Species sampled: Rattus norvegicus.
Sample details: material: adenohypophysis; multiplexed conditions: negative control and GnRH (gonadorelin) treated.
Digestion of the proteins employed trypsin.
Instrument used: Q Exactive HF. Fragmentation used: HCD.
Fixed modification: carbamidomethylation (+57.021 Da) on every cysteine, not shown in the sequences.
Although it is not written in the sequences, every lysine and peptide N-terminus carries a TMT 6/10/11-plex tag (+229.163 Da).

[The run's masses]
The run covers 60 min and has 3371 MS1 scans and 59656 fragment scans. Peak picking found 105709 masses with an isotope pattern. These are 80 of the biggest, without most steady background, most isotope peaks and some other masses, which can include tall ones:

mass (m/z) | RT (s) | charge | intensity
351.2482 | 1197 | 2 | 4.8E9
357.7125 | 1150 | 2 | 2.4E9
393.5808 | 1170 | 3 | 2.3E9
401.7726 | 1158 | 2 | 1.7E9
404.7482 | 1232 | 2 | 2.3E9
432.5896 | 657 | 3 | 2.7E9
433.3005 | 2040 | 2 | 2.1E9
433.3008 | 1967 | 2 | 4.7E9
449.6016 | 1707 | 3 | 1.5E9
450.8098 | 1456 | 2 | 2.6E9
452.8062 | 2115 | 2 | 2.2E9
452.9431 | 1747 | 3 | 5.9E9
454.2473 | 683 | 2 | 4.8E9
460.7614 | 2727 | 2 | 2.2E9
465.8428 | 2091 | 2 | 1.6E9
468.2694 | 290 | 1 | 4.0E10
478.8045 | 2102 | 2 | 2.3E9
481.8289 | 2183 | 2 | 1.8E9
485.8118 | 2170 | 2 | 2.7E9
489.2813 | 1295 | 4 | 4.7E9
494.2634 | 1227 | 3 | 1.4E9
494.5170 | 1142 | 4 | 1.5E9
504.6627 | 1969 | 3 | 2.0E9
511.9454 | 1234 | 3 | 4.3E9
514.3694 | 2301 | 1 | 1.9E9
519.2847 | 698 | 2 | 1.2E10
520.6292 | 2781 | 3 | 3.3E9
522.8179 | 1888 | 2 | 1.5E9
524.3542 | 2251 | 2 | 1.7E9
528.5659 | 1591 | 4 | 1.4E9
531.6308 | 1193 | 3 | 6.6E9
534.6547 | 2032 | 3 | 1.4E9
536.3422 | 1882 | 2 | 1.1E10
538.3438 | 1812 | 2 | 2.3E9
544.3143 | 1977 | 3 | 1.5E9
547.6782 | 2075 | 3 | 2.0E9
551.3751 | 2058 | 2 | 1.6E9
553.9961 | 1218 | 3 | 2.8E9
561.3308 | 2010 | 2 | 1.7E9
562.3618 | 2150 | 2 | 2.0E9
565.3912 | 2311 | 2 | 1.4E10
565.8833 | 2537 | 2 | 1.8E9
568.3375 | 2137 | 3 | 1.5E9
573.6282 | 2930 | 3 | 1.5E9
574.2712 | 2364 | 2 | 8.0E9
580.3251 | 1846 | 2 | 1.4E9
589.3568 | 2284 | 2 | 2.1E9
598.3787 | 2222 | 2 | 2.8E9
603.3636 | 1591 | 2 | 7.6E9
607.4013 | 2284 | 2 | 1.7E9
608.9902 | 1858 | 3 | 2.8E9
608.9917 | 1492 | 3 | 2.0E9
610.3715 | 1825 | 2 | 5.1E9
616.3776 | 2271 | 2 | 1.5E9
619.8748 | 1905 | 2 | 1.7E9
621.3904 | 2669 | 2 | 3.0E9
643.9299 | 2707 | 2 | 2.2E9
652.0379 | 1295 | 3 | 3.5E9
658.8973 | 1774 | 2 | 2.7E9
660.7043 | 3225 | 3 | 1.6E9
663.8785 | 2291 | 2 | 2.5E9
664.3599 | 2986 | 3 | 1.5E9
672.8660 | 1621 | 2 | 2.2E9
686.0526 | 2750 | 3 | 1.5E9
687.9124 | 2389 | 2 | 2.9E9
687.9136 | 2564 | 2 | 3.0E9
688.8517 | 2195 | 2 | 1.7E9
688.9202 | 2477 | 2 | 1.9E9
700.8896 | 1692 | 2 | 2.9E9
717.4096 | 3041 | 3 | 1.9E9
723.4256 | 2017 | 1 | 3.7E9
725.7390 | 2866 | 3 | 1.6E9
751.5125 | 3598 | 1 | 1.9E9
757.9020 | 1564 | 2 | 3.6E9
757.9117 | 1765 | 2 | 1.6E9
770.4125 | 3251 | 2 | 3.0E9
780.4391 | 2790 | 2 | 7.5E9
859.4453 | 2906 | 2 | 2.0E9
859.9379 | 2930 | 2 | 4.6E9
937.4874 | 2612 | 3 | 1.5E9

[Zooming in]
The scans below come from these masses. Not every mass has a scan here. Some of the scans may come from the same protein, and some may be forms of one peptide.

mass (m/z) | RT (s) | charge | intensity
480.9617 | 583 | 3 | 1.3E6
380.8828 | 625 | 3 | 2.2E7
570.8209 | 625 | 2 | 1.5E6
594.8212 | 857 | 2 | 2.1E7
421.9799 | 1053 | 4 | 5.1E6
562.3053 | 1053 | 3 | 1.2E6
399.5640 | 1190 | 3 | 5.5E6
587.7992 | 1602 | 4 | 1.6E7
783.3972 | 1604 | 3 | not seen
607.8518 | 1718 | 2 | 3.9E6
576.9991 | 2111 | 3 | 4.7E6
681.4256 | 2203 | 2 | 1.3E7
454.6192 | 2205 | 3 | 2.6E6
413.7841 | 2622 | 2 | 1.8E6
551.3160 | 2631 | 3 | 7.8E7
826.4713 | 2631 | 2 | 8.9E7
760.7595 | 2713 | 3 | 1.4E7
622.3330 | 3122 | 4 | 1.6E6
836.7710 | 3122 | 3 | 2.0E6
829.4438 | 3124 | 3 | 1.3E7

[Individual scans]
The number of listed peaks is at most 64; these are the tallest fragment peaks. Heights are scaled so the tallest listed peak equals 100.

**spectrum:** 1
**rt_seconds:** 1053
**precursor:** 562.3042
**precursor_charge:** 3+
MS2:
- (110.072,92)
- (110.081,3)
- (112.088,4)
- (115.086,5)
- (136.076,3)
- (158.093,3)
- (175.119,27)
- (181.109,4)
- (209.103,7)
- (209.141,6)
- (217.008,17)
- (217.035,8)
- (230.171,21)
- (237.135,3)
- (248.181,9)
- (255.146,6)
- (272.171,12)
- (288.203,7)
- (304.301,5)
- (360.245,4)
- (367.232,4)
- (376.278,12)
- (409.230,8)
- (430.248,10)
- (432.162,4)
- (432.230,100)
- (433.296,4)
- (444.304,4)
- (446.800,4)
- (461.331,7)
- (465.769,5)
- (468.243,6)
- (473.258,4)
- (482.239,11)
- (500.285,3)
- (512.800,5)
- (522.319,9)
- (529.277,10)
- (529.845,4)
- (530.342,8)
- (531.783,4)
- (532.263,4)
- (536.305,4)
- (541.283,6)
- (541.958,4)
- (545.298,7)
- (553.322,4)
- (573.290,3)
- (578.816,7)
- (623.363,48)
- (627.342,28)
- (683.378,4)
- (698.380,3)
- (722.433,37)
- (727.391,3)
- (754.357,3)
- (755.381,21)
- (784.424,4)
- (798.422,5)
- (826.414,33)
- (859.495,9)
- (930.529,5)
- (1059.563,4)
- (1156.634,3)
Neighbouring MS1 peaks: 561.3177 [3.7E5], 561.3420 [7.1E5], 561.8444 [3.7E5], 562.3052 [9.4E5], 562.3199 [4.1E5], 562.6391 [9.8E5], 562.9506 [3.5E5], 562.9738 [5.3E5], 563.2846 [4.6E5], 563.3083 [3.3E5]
Peak annotations:
  175.119 y1
  272.171 y2
  409.230 y3
  522.319 y4
  623.363 y5
  722.433 y6
  859.495 y7
  430.248 y7²⁺
  930.529 y8
  465.769 y8²⁺
  1059.563 y9
  1156.634 y10
  578.816 y10²⁺
  627.342 y11²⁺
  432.230 b2
  529.277 b3
  755.381 b5
  826.414 b6
  482.239 b7²⁺
  531.783 b8²⁺
  158.093 y1-NH3
  255.146 y2-NH3
  573.290 b9-H2O²⁺
  798.422 a6
  181.109 AH-CO internal
  209.103 AH internal
  209.141 HV-CO internal
  237.135 HV internal
  110.072 immonium H
  112.088 immonium R-NH3
  230.171 cleaved tag
Possible peptides: {"SDPPEAHVTLHPR": "99%"}
Source protein: Mature alpha chain of major histocompatibility complex class I antigen (RT1.A2(0), Q95567) (or a close relative)

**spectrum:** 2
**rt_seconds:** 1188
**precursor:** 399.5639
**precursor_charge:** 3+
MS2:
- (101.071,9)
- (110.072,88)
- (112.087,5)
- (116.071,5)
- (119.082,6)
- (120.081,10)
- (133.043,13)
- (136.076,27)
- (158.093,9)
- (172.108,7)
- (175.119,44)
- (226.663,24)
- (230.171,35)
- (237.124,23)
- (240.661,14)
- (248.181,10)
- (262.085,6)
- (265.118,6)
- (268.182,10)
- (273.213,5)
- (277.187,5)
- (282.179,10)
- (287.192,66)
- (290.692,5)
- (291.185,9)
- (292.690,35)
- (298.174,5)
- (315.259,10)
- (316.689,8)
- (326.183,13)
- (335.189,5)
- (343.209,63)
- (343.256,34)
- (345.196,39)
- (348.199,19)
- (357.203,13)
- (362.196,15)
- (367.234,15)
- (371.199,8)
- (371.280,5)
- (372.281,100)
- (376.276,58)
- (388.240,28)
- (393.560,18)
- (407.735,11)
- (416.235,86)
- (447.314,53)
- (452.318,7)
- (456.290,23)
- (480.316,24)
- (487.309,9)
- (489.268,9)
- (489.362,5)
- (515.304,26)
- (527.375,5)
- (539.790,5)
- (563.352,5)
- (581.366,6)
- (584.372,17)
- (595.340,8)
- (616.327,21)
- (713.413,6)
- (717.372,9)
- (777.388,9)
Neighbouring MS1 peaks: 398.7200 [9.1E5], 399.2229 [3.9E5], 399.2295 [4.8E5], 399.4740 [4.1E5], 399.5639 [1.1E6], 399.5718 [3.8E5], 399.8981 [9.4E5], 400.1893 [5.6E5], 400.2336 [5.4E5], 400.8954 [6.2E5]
Peak annotations:
  175.119 y1
  343.209 y3
  172.108 y3²⁺
  456.290 y4
  616.327 y5
  717.372 y6
  343.256 b1
  480.316 b2
  240.661 b2²⁺
  581.366 b3
  291.185 b3²⁺
  371.199 b4²⁺
  158.093 y1-NH3
  326.183 y3-NH3
  563.352 b3-H2O
  282.179 b3-H2O²⁺
  362.196 b4-H2O²⁺
  315.259 a1
  452.318 a2
  393.560 prec-H2O³⁺
  110.072 immonium H
  112.087 immonium R-NH3
  133.043 immonium C(cam)
  230.171 cleaved tag
Possible peptides: {"LHTCLPAR": "99%"}
Source protein: Membrane-bound transcription factor site-2 protease (Mbtps2, Q4V8H3)

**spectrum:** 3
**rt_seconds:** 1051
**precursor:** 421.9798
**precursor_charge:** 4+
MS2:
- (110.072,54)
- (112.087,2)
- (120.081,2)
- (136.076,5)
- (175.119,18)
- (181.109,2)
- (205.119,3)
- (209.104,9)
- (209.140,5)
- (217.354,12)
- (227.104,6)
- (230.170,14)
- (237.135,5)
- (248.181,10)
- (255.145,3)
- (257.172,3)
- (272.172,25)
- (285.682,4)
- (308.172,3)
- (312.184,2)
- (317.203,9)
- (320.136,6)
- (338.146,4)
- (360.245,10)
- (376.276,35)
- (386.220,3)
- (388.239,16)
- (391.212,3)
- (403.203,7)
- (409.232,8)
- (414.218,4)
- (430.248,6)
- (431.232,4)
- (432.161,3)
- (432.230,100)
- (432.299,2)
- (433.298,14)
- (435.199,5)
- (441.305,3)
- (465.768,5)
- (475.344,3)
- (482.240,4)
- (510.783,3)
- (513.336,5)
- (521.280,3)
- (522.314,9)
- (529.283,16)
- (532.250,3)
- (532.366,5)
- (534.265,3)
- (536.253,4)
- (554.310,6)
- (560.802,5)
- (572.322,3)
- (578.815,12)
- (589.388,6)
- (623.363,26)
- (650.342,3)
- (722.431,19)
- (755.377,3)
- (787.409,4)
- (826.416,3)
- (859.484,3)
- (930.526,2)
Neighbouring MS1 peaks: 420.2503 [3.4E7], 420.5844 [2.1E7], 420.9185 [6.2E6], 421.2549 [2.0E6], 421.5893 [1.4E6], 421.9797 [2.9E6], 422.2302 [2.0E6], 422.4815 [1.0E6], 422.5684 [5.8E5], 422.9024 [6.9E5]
Same neutral mass as scan 1, in a different charge state and at about the same time. The peaks in common include that scan's y4, y5, y6, y7, y7²⁺, y8, y8²⁺ and y10²⁺.
Peak annotations:
  175.119 y1
  272.172 y2
  409.232 y3
  205.119 y3²⁺
  522.314 y4
  623.363 y5
  312.184 y5²⁺
  722.431 y6
  859.484 y7
  430.248 y7²⁺
  930.526 y8
  465.768 y8²⁺
  578.815 y10²⁺
  317.203 b1
  432.230 b2
  529.283 b3
  755.377 b5
  826.416 b6
  482.240 b7²⁺
  255.145 y2-NH3
  521.280 y9-H2O²⁺
  414.218 b2-H2O
  181.109 AH-CO internal
  209.104 AH internal
  209.140 HV-CO internal
  227.104 PE internal
  237.135 HV internal
  308.172 AHV internal
  320.136 EAH-H2O internal
  338.146 EAH internal
  435.199 PEAH internal
  532.250 PPEAH internal
  534.265 PEAHV internal
  110.072 immonium H
  112.087 immonium R-NH3
  230.170 cleaved tag
Possible peptides: {"SDPPEAHVTLHPR": "99%"}
Source protein: Mature alpha chain of major histocompatibility complex class I antigen (RT1.A2(0), Q95567) (or a close relative)

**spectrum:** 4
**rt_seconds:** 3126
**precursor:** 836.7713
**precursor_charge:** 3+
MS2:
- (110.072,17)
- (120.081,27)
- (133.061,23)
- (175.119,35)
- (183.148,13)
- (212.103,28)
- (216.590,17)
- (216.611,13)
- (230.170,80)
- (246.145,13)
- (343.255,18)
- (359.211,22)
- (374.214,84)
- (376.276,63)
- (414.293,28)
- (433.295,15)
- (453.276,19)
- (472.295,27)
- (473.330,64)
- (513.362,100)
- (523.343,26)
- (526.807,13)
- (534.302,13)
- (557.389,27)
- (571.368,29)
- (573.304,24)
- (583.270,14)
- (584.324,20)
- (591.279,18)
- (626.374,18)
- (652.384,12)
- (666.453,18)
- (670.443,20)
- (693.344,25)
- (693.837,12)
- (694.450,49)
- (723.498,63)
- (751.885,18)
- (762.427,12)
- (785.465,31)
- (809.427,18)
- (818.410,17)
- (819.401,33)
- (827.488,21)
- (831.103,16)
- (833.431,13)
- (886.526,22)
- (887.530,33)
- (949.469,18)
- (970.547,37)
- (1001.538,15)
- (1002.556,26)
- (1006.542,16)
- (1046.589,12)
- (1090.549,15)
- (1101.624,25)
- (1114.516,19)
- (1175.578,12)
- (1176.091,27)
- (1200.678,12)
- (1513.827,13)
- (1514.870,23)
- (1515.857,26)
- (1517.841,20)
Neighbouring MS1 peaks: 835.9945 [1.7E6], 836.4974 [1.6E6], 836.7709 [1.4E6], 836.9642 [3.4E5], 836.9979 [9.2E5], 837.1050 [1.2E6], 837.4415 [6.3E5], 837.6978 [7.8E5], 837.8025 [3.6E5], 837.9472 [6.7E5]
Peak annotations:
  376.276 y1
  523.343 y2
  652.384 y3
  573.304 y7²⁺
  751.885 y10²⁺
  1006.542 b7
  120.081 immonium F
  230.170 cleaved tag
Possible peptides: {"GYLVTQDELDQTLEEFK with a sodium ion in place of a proton (+21.982 Da); the site is not settled": "20%", "IIDTAGLSEAVGLLM[Oxidation]CRACGR": "10%"}
Different peptides fit this precursor.
Source protein: DNA-directed RNA polymerases I, II, and III subunit RPABC1 (Polr2e, B0BNE2), if the peptide is right

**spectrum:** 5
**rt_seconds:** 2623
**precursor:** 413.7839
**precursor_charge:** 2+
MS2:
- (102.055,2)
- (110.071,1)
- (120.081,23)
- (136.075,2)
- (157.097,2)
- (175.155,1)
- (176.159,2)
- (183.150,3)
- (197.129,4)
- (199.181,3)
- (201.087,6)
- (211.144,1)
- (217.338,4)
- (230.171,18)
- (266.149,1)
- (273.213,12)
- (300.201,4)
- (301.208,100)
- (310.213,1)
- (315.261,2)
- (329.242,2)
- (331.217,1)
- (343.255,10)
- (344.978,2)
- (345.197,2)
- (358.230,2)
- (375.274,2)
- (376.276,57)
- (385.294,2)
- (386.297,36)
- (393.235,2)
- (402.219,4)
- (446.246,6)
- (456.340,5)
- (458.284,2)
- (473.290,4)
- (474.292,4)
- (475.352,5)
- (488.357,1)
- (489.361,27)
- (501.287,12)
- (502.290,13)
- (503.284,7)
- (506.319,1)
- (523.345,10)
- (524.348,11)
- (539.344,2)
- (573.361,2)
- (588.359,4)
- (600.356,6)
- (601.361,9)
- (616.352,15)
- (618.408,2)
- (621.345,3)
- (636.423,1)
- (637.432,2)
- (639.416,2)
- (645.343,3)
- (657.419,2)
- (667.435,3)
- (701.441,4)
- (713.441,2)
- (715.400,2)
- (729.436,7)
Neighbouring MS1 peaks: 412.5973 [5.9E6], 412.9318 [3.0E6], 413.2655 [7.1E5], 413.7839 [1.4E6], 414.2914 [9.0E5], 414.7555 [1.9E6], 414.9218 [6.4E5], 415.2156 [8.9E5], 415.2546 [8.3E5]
Peak annotations: none
Possible peptides: not identified

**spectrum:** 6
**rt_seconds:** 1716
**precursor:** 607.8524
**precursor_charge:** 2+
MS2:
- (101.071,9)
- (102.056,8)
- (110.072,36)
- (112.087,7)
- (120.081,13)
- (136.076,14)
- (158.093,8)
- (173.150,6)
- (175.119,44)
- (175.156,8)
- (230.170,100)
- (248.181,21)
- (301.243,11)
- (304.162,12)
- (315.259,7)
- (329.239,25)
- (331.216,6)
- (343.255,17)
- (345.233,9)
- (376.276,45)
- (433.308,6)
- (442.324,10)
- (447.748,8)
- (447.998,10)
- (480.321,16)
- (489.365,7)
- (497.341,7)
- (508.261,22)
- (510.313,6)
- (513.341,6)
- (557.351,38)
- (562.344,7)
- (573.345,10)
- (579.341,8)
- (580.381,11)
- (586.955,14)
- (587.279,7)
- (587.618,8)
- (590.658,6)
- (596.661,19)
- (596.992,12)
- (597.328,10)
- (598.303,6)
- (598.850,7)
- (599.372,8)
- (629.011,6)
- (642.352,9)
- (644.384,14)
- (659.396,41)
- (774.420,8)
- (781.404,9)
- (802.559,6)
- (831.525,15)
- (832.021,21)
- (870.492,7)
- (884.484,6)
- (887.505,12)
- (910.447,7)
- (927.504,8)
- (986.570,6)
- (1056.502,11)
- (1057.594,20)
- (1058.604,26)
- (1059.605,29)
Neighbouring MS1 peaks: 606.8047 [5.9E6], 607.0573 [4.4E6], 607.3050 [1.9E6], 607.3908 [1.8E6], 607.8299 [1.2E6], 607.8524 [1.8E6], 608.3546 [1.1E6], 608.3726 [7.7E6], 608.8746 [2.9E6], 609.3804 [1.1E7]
Peak annotations:
  175.119 y1
  642.352 y6
  884.484 y8
  331.216 b1
  573.345 b3
  644.384 b4
  870.492 b6
  927.504 b7
  158.093 y1-NH3
  598.850 prec-H2O²⁺
  102.056 immonium E
  112.087 immonium R-NH3
  230.170 cleaved tag
Possible peptides: {"TLEAPEGIR": "90%"}
Source protein: Scm-like with four MBT domains protein 1 (Sfmbt1, Q9JMD2)
Likely also present: VLDGPEK (2+), giving y1 376.276, b2 442.324, b3 557.351, y4 659.396, y5 774.420, y6 887.505

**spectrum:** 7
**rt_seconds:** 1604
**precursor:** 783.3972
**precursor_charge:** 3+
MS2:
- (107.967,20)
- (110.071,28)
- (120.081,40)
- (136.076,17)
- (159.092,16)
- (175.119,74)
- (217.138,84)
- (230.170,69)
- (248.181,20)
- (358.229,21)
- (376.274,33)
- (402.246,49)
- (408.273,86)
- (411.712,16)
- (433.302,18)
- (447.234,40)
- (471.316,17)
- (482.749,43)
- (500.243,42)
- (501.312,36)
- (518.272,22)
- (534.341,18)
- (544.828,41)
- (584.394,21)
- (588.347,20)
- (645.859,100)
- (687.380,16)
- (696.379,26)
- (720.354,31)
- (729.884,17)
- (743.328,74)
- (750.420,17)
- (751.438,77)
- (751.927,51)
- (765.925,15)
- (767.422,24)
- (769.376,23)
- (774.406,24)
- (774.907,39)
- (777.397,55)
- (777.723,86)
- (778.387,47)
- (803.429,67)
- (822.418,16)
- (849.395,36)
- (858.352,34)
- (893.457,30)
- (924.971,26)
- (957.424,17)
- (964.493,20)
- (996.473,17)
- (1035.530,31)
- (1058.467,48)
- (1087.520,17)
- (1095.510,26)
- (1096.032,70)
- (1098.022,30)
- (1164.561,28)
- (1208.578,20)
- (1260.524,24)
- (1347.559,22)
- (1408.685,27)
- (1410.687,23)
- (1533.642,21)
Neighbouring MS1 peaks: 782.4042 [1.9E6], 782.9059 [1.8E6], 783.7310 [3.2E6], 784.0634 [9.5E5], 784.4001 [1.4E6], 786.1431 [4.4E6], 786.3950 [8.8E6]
Peak annotations:
  175.119 y1
  500.243 y4
  743.328 y6
  858.352 y7
  957.424 y8
  1058.467 y9
  1260.524 y11
  1347.559 y12
  1533.642 y13
  408.273 b3²⁺
  501.312 b4²⁺
  544.828 b5²⁺
  588.347 b6²⁺
  645.859 b7²⁺
  696.379 b8²⁺
  803.429 b10²⁺
  924.971 b12²⁺
  1087.520 b15²⁺
  687.380 b8-H2O²⁺
  777.397 prec-H2O³⁺
  777.723 prec-NH3³⁺
  110.071 immonium H
  159.092 immonium W
  230.170 cleaved tag
Possible peptides: {"KVEWSSDTVDNEHMGR": "99%"}
Source protein: E3 ubiquitin-protein ligase PPP1R11 (Ppp1r11, Q6MFY6)

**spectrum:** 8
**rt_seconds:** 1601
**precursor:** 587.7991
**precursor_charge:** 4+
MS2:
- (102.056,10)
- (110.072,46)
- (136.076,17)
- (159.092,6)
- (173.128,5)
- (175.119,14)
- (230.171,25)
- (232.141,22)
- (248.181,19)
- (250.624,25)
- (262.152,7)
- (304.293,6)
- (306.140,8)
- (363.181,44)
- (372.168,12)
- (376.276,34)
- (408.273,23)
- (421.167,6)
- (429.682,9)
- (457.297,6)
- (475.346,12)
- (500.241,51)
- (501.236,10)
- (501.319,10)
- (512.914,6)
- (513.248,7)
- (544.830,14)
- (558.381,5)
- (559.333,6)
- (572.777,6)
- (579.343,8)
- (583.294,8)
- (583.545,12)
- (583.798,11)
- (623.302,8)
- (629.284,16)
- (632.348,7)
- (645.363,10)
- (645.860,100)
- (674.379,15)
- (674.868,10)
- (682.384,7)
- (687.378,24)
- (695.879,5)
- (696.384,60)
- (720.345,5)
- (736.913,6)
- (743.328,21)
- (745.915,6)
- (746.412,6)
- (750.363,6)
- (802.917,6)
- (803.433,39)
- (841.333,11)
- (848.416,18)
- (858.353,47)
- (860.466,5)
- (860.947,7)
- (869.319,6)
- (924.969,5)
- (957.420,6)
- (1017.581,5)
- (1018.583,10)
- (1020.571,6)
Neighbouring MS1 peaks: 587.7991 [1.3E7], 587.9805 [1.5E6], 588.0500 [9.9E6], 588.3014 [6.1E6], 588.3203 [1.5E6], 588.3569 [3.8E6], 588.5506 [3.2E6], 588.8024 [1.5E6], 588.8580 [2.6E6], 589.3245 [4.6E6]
The same neutral mass as scan 7, at another charge and at about the same time. The peaks in common include scan 7's b8²⁺, b10²⁺, b12²⁺, y1, y4, y6, y7 and y8.
Peak annotations:
  175.119 y1
  232.141 y2
  363.181 y3
  500.241 y4
  250.624 y4²⁺
  629.284 y5
  743.328 y6
  372.168 y6²⁺
  858.353 y7
  429.682 y7²⁺
  957.420 y8
  408.273 b3²⁺
  501.319 b4²⁺
  544.830 b5²⁺
  645.860 b7²⁺
  696.384 b8²⁺
  745.915 b9²⁺
  803.433 b10²⁺
  924.969 b12²⁺
  306.140 y5-H2O²⁺
  841.333 y7-NH3
  421.167 y7-NH3²⁺
  579.343 b6-H2O²⁺
  687.378 b8-H2O²⁺
  736.913 b9-H2O²⁺
  583.294 prec-H2O⁴⁺
  583.545 prec-NH3⁴⁺
  102.056 immonium E
  110.072 immonium H
  159.092 immonium W
  230.171 cleaved tag
  583.798 prec-NH3⁴⁺ isotope
  746.412 b9²⁺ isotope
Possible peptides: {"KVEWSSDTVDNEHMGR": "99%"}
Source protein: E3 ubiquitin-protein ligase PPP1R11 (Ppp1r11, Q6MFY6)

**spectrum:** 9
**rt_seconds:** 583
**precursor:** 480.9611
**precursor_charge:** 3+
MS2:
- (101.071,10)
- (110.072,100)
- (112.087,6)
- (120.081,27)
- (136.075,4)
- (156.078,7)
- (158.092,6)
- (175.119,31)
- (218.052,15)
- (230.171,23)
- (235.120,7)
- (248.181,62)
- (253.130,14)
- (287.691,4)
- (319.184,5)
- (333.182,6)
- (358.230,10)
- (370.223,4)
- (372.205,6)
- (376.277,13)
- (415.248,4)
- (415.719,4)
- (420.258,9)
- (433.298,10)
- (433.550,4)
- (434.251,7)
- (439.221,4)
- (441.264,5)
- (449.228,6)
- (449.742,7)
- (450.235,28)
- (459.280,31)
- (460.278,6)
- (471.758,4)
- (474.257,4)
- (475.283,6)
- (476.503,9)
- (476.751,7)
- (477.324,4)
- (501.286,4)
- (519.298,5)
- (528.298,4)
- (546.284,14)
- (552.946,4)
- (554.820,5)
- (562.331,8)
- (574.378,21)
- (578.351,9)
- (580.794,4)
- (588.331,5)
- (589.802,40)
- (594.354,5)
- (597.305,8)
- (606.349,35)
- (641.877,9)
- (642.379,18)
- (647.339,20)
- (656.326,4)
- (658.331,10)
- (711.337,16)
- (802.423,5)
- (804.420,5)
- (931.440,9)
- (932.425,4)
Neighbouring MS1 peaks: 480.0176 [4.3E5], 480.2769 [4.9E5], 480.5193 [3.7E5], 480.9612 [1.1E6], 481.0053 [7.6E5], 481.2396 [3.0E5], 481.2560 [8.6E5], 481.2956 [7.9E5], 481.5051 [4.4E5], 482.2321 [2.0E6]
Peak annotations:
  376.277 y1
  477.324 y2
  574.378 y3
  287.691 y3²⁺
  528.298 y7²⁺
  370.223 b4²⁺
  434.251 b5²⁺
  519.298 y7-H2O²⁺
  594.354 b3-NH3
  475.283 prec-NH3³⁺
  101.071 immonium Q
  112.087 immonium R-NH3
  230.171 cleaved tag
Possible peptides: {"RPQQQPTK": "90%"}
Source protein: Thioredoxin-related transmembrane protein 1 (Tmx1, A0A8I6A1Z5)

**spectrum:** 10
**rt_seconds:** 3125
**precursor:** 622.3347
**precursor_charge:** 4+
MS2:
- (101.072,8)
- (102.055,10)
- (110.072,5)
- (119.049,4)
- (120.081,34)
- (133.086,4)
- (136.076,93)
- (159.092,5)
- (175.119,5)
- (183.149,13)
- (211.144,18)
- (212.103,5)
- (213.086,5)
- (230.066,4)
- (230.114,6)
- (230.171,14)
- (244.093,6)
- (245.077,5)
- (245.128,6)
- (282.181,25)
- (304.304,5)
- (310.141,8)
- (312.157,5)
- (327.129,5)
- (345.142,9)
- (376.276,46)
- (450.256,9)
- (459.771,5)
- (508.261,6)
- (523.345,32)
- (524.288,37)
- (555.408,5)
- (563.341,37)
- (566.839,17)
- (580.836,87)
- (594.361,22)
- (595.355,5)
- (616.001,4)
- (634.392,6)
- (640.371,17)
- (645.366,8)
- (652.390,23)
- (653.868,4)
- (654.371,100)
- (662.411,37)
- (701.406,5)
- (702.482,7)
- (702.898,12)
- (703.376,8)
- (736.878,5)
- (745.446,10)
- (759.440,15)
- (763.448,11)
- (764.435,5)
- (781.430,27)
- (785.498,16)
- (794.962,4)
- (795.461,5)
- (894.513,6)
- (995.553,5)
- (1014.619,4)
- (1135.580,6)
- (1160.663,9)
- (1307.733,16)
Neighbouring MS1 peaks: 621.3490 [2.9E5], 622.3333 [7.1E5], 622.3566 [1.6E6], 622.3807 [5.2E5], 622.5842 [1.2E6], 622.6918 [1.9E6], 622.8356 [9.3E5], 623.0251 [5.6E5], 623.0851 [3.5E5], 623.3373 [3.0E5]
Peak annotations:
  376.276 y1
  523.345 y2
  652.390 y3
  781.430 y4
  894.513 y5
  995.553 y6
  450.256 b2
  563.341 b3
  662.411 b4
  763.448 b5
  1135.580 b8
  745.446 b5-H2O
  327.129 TQD-H2O internal
  345.142 TQD internal
  101.072 immonium Q
  102.055 immonium E
  120.081 immonium F
  136.076 immonium Y
  230.171 cleaved tag
Possible peptides: {"GYLVTQDELDQTLEEFK": "99%"}
Source protein: DNA-directed RNA polymerases I, II, and III subunit RPABC1 (Polr2e, B0BNE2)

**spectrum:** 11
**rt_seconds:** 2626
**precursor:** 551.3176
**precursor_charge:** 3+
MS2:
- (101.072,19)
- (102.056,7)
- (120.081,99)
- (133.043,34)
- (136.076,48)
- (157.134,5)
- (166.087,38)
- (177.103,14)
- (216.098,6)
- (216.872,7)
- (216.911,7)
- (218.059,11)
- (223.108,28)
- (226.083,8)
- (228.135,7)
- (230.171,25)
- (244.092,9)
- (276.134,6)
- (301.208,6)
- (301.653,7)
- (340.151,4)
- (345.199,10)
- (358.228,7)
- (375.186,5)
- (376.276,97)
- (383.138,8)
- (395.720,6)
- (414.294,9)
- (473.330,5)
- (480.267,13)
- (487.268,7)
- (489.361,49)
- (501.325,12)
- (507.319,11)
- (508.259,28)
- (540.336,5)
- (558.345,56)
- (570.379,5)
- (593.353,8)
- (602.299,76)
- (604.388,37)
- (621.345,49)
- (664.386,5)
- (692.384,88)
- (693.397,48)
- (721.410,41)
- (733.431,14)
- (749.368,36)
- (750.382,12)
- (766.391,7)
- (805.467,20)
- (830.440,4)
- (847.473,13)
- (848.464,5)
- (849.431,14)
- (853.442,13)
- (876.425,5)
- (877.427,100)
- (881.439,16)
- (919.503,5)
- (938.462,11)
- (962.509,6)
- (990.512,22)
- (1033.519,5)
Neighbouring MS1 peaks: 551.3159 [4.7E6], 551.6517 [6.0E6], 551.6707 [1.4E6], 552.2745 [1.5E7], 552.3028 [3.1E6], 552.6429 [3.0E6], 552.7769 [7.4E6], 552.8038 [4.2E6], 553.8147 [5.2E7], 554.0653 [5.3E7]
Peak annotations:
  376.276 y1
  489.361 y2
  604.388 y3
  733.431 y4
  847.473 y5
  345.199 b1
  508.259 b2
  621.345 b3
  692.384 b4
  805.467 b5
  919.503 b6
  830.440 y5-NH3
  480.267 a2
  593.353 a3
  664.386 a4
  102.056 immonium E
  136.076 immonium Y
  230.171 cleaved tag
Possible peptides: {"DYIALNEDLK": "60%", "DYLALNEDLK": "35%"}
I/L variants: identical fragment masses.
Source protein: Mature alpha chain of major histocompatibility complex class I antigen (RT1.A2(0), Q95567) (or a close relative)

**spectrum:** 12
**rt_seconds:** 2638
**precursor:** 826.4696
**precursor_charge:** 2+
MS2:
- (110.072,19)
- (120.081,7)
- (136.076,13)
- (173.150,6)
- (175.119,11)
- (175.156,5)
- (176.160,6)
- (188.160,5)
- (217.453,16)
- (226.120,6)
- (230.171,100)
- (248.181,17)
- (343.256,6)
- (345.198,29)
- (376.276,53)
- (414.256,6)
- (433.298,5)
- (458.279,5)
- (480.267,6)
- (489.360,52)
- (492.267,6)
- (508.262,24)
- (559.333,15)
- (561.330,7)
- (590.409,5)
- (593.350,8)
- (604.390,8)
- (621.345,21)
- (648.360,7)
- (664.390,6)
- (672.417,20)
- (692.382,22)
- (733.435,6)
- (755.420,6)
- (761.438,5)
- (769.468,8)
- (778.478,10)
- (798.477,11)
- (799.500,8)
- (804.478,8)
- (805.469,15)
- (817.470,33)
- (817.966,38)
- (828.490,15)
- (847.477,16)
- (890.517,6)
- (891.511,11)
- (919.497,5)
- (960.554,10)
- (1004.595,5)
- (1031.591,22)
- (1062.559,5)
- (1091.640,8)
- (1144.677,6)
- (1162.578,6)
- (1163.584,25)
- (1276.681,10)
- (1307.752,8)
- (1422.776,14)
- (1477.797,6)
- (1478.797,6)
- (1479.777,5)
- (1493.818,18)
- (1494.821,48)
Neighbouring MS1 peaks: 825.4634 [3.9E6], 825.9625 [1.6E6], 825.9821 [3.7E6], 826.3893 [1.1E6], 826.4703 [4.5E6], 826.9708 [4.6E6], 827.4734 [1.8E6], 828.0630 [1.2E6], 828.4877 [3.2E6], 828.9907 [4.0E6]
Peak annotations:
  376.276 y1
  489.360 y2
  604.390 y3
  733.435 y4
  847.477 y5
  960.554 y6
  1031.591 y7
  1144.677 y8
  1307.752 y9
  345.198 b1
  508.262 b2
  621.345 b3
  692.382 b4
  805.469 b5
  919.497 b6
  1163.584 b8
  1276.681 b9
  480.267 a2
  593.350 a3
  664.390 a4
  891.511 a6
  817.470 prec-H2O²⁺
  817.966 prec-NH3²⁺
  136.076 immonium Y
  230.171 cleaved tag
Possible peptides: {"DYIALNEDLK": "60%", "DYLALNEDLK": "35%"}
I/L variants: identical fragment masses.
Source protein: Mature alpha chain of major histocompatibility complex class I antigen (RT1.A2(0), Q95567) (or a close relative)

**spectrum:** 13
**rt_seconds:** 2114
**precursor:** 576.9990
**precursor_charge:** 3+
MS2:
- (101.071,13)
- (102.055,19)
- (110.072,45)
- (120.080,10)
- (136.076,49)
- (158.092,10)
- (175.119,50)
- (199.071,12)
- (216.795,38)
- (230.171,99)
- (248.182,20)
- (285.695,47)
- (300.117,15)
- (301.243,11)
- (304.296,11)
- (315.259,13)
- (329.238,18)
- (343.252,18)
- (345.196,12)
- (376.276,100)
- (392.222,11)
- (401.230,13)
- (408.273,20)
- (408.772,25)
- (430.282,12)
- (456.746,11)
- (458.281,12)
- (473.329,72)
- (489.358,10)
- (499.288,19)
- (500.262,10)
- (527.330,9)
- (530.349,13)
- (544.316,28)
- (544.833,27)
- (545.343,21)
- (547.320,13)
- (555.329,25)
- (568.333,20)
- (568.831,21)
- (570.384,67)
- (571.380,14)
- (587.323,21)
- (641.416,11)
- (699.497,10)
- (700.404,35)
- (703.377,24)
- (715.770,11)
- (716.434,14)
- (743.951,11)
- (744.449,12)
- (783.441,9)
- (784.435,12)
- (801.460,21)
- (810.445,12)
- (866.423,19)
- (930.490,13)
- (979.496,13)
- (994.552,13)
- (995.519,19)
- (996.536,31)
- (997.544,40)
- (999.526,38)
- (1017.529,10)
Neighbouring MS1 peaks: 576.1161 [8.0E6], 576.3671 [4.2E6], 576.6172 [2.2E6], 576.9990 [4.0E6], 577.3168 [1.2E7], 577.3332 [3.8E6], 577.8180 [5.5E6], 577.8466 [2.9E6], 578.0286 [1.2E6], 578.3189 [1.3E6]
Peak annotations:
  376.276 y1
  473.329 y2
  570.384 y3
  285.695 y3²⁺
  641.416 y4
  329.238 b1
  458.281 b2
  587.323 b3
  700.404 b4
  801.460 b5
  930.490 b6
  1017.529 b7
  783.441 b5-H2O
  999.526 b7-H2O
  301.243 a1
  430.282 a2
  102.055 immonium E
  230.171 cleaved tag
Possible peptides: {"VEELTESAAPPK": "99%"}
Source protein: Uncharacterized protein RGD1308601_predicted (Ark2n, A6KMV4)

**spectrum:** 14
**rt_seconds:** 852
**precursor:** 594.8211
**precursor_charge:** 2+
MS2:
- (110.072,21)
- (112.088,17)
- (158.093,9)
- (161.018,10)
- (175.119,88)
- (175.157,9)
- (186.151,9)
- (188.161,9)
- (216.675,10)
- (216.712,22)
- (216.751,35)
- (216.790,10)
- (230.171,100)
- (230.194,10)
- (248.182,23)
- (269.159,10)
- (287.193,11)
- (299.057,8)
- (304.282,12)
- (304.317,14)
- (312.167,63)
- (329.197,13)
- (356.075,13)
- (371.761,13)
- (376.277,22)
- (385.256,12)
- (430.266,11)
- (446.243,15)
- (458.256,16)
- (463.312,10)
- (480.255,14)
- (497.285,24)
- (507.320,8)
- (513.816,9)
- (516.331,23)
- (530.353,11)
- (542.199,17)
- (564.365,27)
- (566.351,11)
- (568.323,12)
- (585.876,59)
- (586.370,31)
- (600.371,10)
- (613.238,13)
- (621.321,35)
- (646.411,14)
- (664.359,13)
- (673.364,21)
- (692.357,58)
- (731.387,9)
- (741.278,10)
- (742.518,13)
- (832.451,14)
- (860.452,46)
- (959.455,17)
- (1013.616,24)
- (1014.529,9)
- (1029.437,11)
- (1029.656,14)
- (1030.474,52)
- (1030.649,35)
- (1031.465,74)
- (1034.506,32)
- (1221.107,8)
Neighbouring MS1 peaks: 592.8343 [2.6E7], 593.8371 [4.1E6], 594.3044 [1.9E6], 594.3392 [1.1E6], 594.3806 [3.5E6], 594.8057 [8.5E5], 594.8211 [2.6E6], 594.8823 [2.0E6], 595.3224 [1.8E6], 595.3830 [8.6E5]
Peak annotations:
  175.119 y1
  329.197 y3
  497.285 y5
  568.323 y6
  731.387 y7
  287.193 b1
  458.256 b3
  621.321 b4
  692.357 b5
  860.452 b7
  1014.529 b9
  158.093 y1-NH3
  312.167 y3-NH3
  480.255 y5-NH3
  430.266 a3
  832.451 a7
  112.088 immonium R-NH3
  230.171 cleaved tag
Possible peptides: {"GGNYAPAPGR": "99%"}
Source protein: Mature alpha chain of major histocompatibility complex class I antigen (RT1.A2(0), Q95567)

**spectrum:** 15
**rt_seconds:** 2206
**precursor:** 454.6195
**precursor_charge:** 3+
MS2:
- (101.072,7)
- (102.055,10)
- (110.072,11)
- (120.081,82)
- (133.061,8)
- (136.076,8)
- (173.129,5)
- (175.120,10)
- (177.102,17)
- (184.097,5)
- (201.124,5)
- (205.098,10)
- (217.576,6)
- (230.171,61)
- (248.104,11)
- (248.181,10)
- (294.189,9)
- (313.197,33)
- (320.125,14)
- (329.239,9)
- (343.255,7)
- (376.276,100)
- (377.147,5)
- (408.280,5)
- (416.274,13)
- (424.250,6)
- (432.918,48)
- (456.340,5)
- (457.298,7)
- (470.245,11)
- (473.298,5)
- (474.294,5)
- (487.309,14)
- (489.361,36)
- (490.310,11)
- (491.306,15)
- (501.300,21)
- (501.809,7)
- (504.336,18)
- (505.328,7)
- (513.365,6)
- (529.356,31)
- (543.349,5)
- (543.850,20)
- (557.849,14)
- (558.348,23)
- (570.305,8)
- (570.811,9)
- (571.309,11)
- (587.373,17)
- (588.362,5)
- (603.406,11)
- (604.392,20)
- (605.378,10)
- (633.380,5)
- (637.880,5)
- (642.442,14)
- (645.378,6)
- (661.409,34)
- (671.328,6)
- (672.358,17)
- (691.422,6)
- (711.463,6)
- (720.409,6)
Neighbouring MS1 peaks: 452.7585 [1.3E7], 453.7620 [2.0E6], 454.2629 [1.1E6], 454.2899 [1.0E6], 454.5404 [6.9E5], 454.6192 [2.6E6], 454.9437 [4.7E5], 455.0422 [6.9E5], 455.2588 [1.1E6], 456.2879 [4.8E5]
Peak annotations:
  376.276 y1
  504.336 y2
  633.380 y3
  720.409 y4
  329.239 b1
  416.274 b2
  529.356 b3
  642.442 b4
  487.309 y2-NH3
  711.463 b5-H2O
  101.072 immonium Q
  102.055 immonium E
  230.171 cleaved tag
Possible peptides: {"VSLLSEQK": "99%"}
Source protein: 5-cytosine rRNA methyltransferase NSUN4 (Nsun4, D4A099)

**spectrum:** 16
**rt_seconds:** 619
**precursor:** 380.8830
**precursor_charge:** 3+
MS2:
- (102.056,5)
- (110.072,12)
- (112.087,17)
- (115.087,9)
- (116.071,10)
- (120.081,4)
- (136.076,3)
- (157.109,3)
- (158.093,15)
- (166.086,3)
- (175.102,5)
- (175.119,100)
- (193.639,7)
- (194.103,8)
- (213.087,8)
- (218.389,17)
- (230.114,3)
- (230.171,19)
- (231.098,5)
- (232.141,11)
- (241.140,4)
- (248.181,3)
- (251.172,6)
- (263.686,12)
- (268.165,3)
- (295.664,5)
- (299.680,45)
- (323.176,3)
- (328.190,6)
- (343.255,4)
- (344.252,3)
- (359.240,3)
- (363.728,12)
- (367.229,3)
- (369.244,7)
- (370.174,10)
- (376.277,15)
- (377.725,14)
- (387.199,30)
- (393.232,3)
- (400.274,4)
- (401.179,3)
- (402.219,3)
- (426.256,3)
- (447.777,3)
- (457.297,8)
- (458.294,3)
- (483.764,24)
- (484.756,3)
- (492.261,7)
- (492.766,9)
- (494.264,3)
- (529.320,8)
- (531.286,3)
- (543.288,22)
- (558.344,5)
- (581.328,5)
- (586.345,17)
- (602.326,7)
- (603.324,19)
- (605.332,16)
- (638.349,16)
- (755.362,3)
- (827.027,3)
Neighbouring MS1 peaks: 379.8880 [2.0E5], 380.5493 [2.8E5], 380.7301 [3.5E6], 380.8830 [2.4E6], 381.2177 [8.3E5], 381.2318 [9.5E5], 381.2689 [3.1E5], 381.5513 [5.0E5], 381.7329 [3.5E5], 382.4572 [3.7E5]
Peak annotations:
  175.119 y1
  387.199 y3
  194.103 y3²⁺
  543.288 y5
  755.362 y7
  193.639 b1²⁺
  299.680 b3²⁺
  328.190 b4²⁺
  377.725 b5²⁺
  483.764 b7²⁺
  157.109 y1-H2O
  158.093 y1-NH3
  370.174 y3-NH3
  581.328 b3-NH3
  638.349 b4-NH3
  213.087 PD internal
  112.087 immonium R-NH3
  230.171 cleaved tag
Possible peptides: {"RPDGVPDR": "99%"}
Source protein: Ig-like domain-containing protein (AABR07034730.2, A0A8I6A3F2)

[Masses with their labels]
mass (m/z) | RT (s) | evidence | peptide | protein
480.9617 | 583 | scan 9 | RPQQQPTK | Tmx1
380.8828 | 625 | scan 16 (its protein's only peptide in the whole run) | RPDGVPDR | Ig-like domain-containing protein (A0A8I6A3F2) (rests on one peptide)
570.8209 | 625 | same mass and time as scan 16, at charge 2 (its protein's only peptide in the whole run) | RPDGVPDR | Ig-like domain-containing protein (A0A8I6A3F2) (rests on one peptide)
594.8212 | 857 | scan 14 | GGNYAPAPGR | RT1.A2(0)
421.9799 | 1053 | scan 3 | SDPPEAHVTLHPR | RT1.A2(0) (or a close relative)
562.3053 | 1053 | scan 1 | SDPPEAHVTLHPR | RT1.A2(0) (or a close relative)
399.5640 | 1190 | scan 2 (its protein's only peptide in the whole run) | LHTCLPAR | Mbtps2 (rests on one peptide)
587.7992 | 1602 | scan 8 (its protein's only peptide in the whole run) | KVEWSSDTVDNEHMGR | Ppp1r11 (rests on one peptide)
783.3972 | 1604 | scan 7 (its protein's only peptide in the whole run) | KVEWSSDTVDNEHMGR | Ppp1r11 (rests on one peptide)
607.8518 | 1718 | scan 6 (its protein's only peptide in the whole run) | TLEAPEGIR | Sfmbt1 (rests on one peptide)
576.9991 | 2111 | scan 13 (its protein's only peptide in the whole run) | VEELTESAAPPK | Ark2n (rests on one peptide)
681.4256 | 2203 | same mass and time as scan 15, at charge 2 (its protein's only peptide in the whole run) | VSLLSEQK | Nsun4 (rests on one peptide)
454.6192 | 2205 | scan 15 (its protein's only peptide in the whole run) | VSLLSEQK | Nsun4 (rests on one peptide)
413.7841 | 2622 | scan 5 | unlabelled | -
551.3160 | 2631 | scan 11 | DYIALNEDLK (I or L uncertain) | RT1.A2(0) (or a close relative)
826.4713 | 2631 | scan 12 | DYIALNEDLK (I or L uncertain) | RT1.A2(0) (or a close relative)
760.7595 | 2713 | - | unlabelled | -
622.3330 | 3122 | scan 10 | GYLVTQDELDQTLEEFK | Polr2e
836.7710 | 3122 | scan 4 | GYLVTQDELDQTLEEFK + a sodium ion in place of a proton (+21.982 Da) (site open) (only a guess) | Polr2e, if the peptide is right
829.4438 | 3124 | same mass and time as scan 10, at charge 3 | GYLVTQDELDQTLEEFK | Polr2e

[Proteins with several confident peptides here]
- Scans 1, 3, 11, 12 and 14: 3 peptides of Mature alpha chain of major histocompatibility complex class I antigen (RT1.A2(0), Q95567). These scans cover residues 122-131, 182-194 and 321-330 of its 345 residues. 2 of the peptides could also come from a close relative.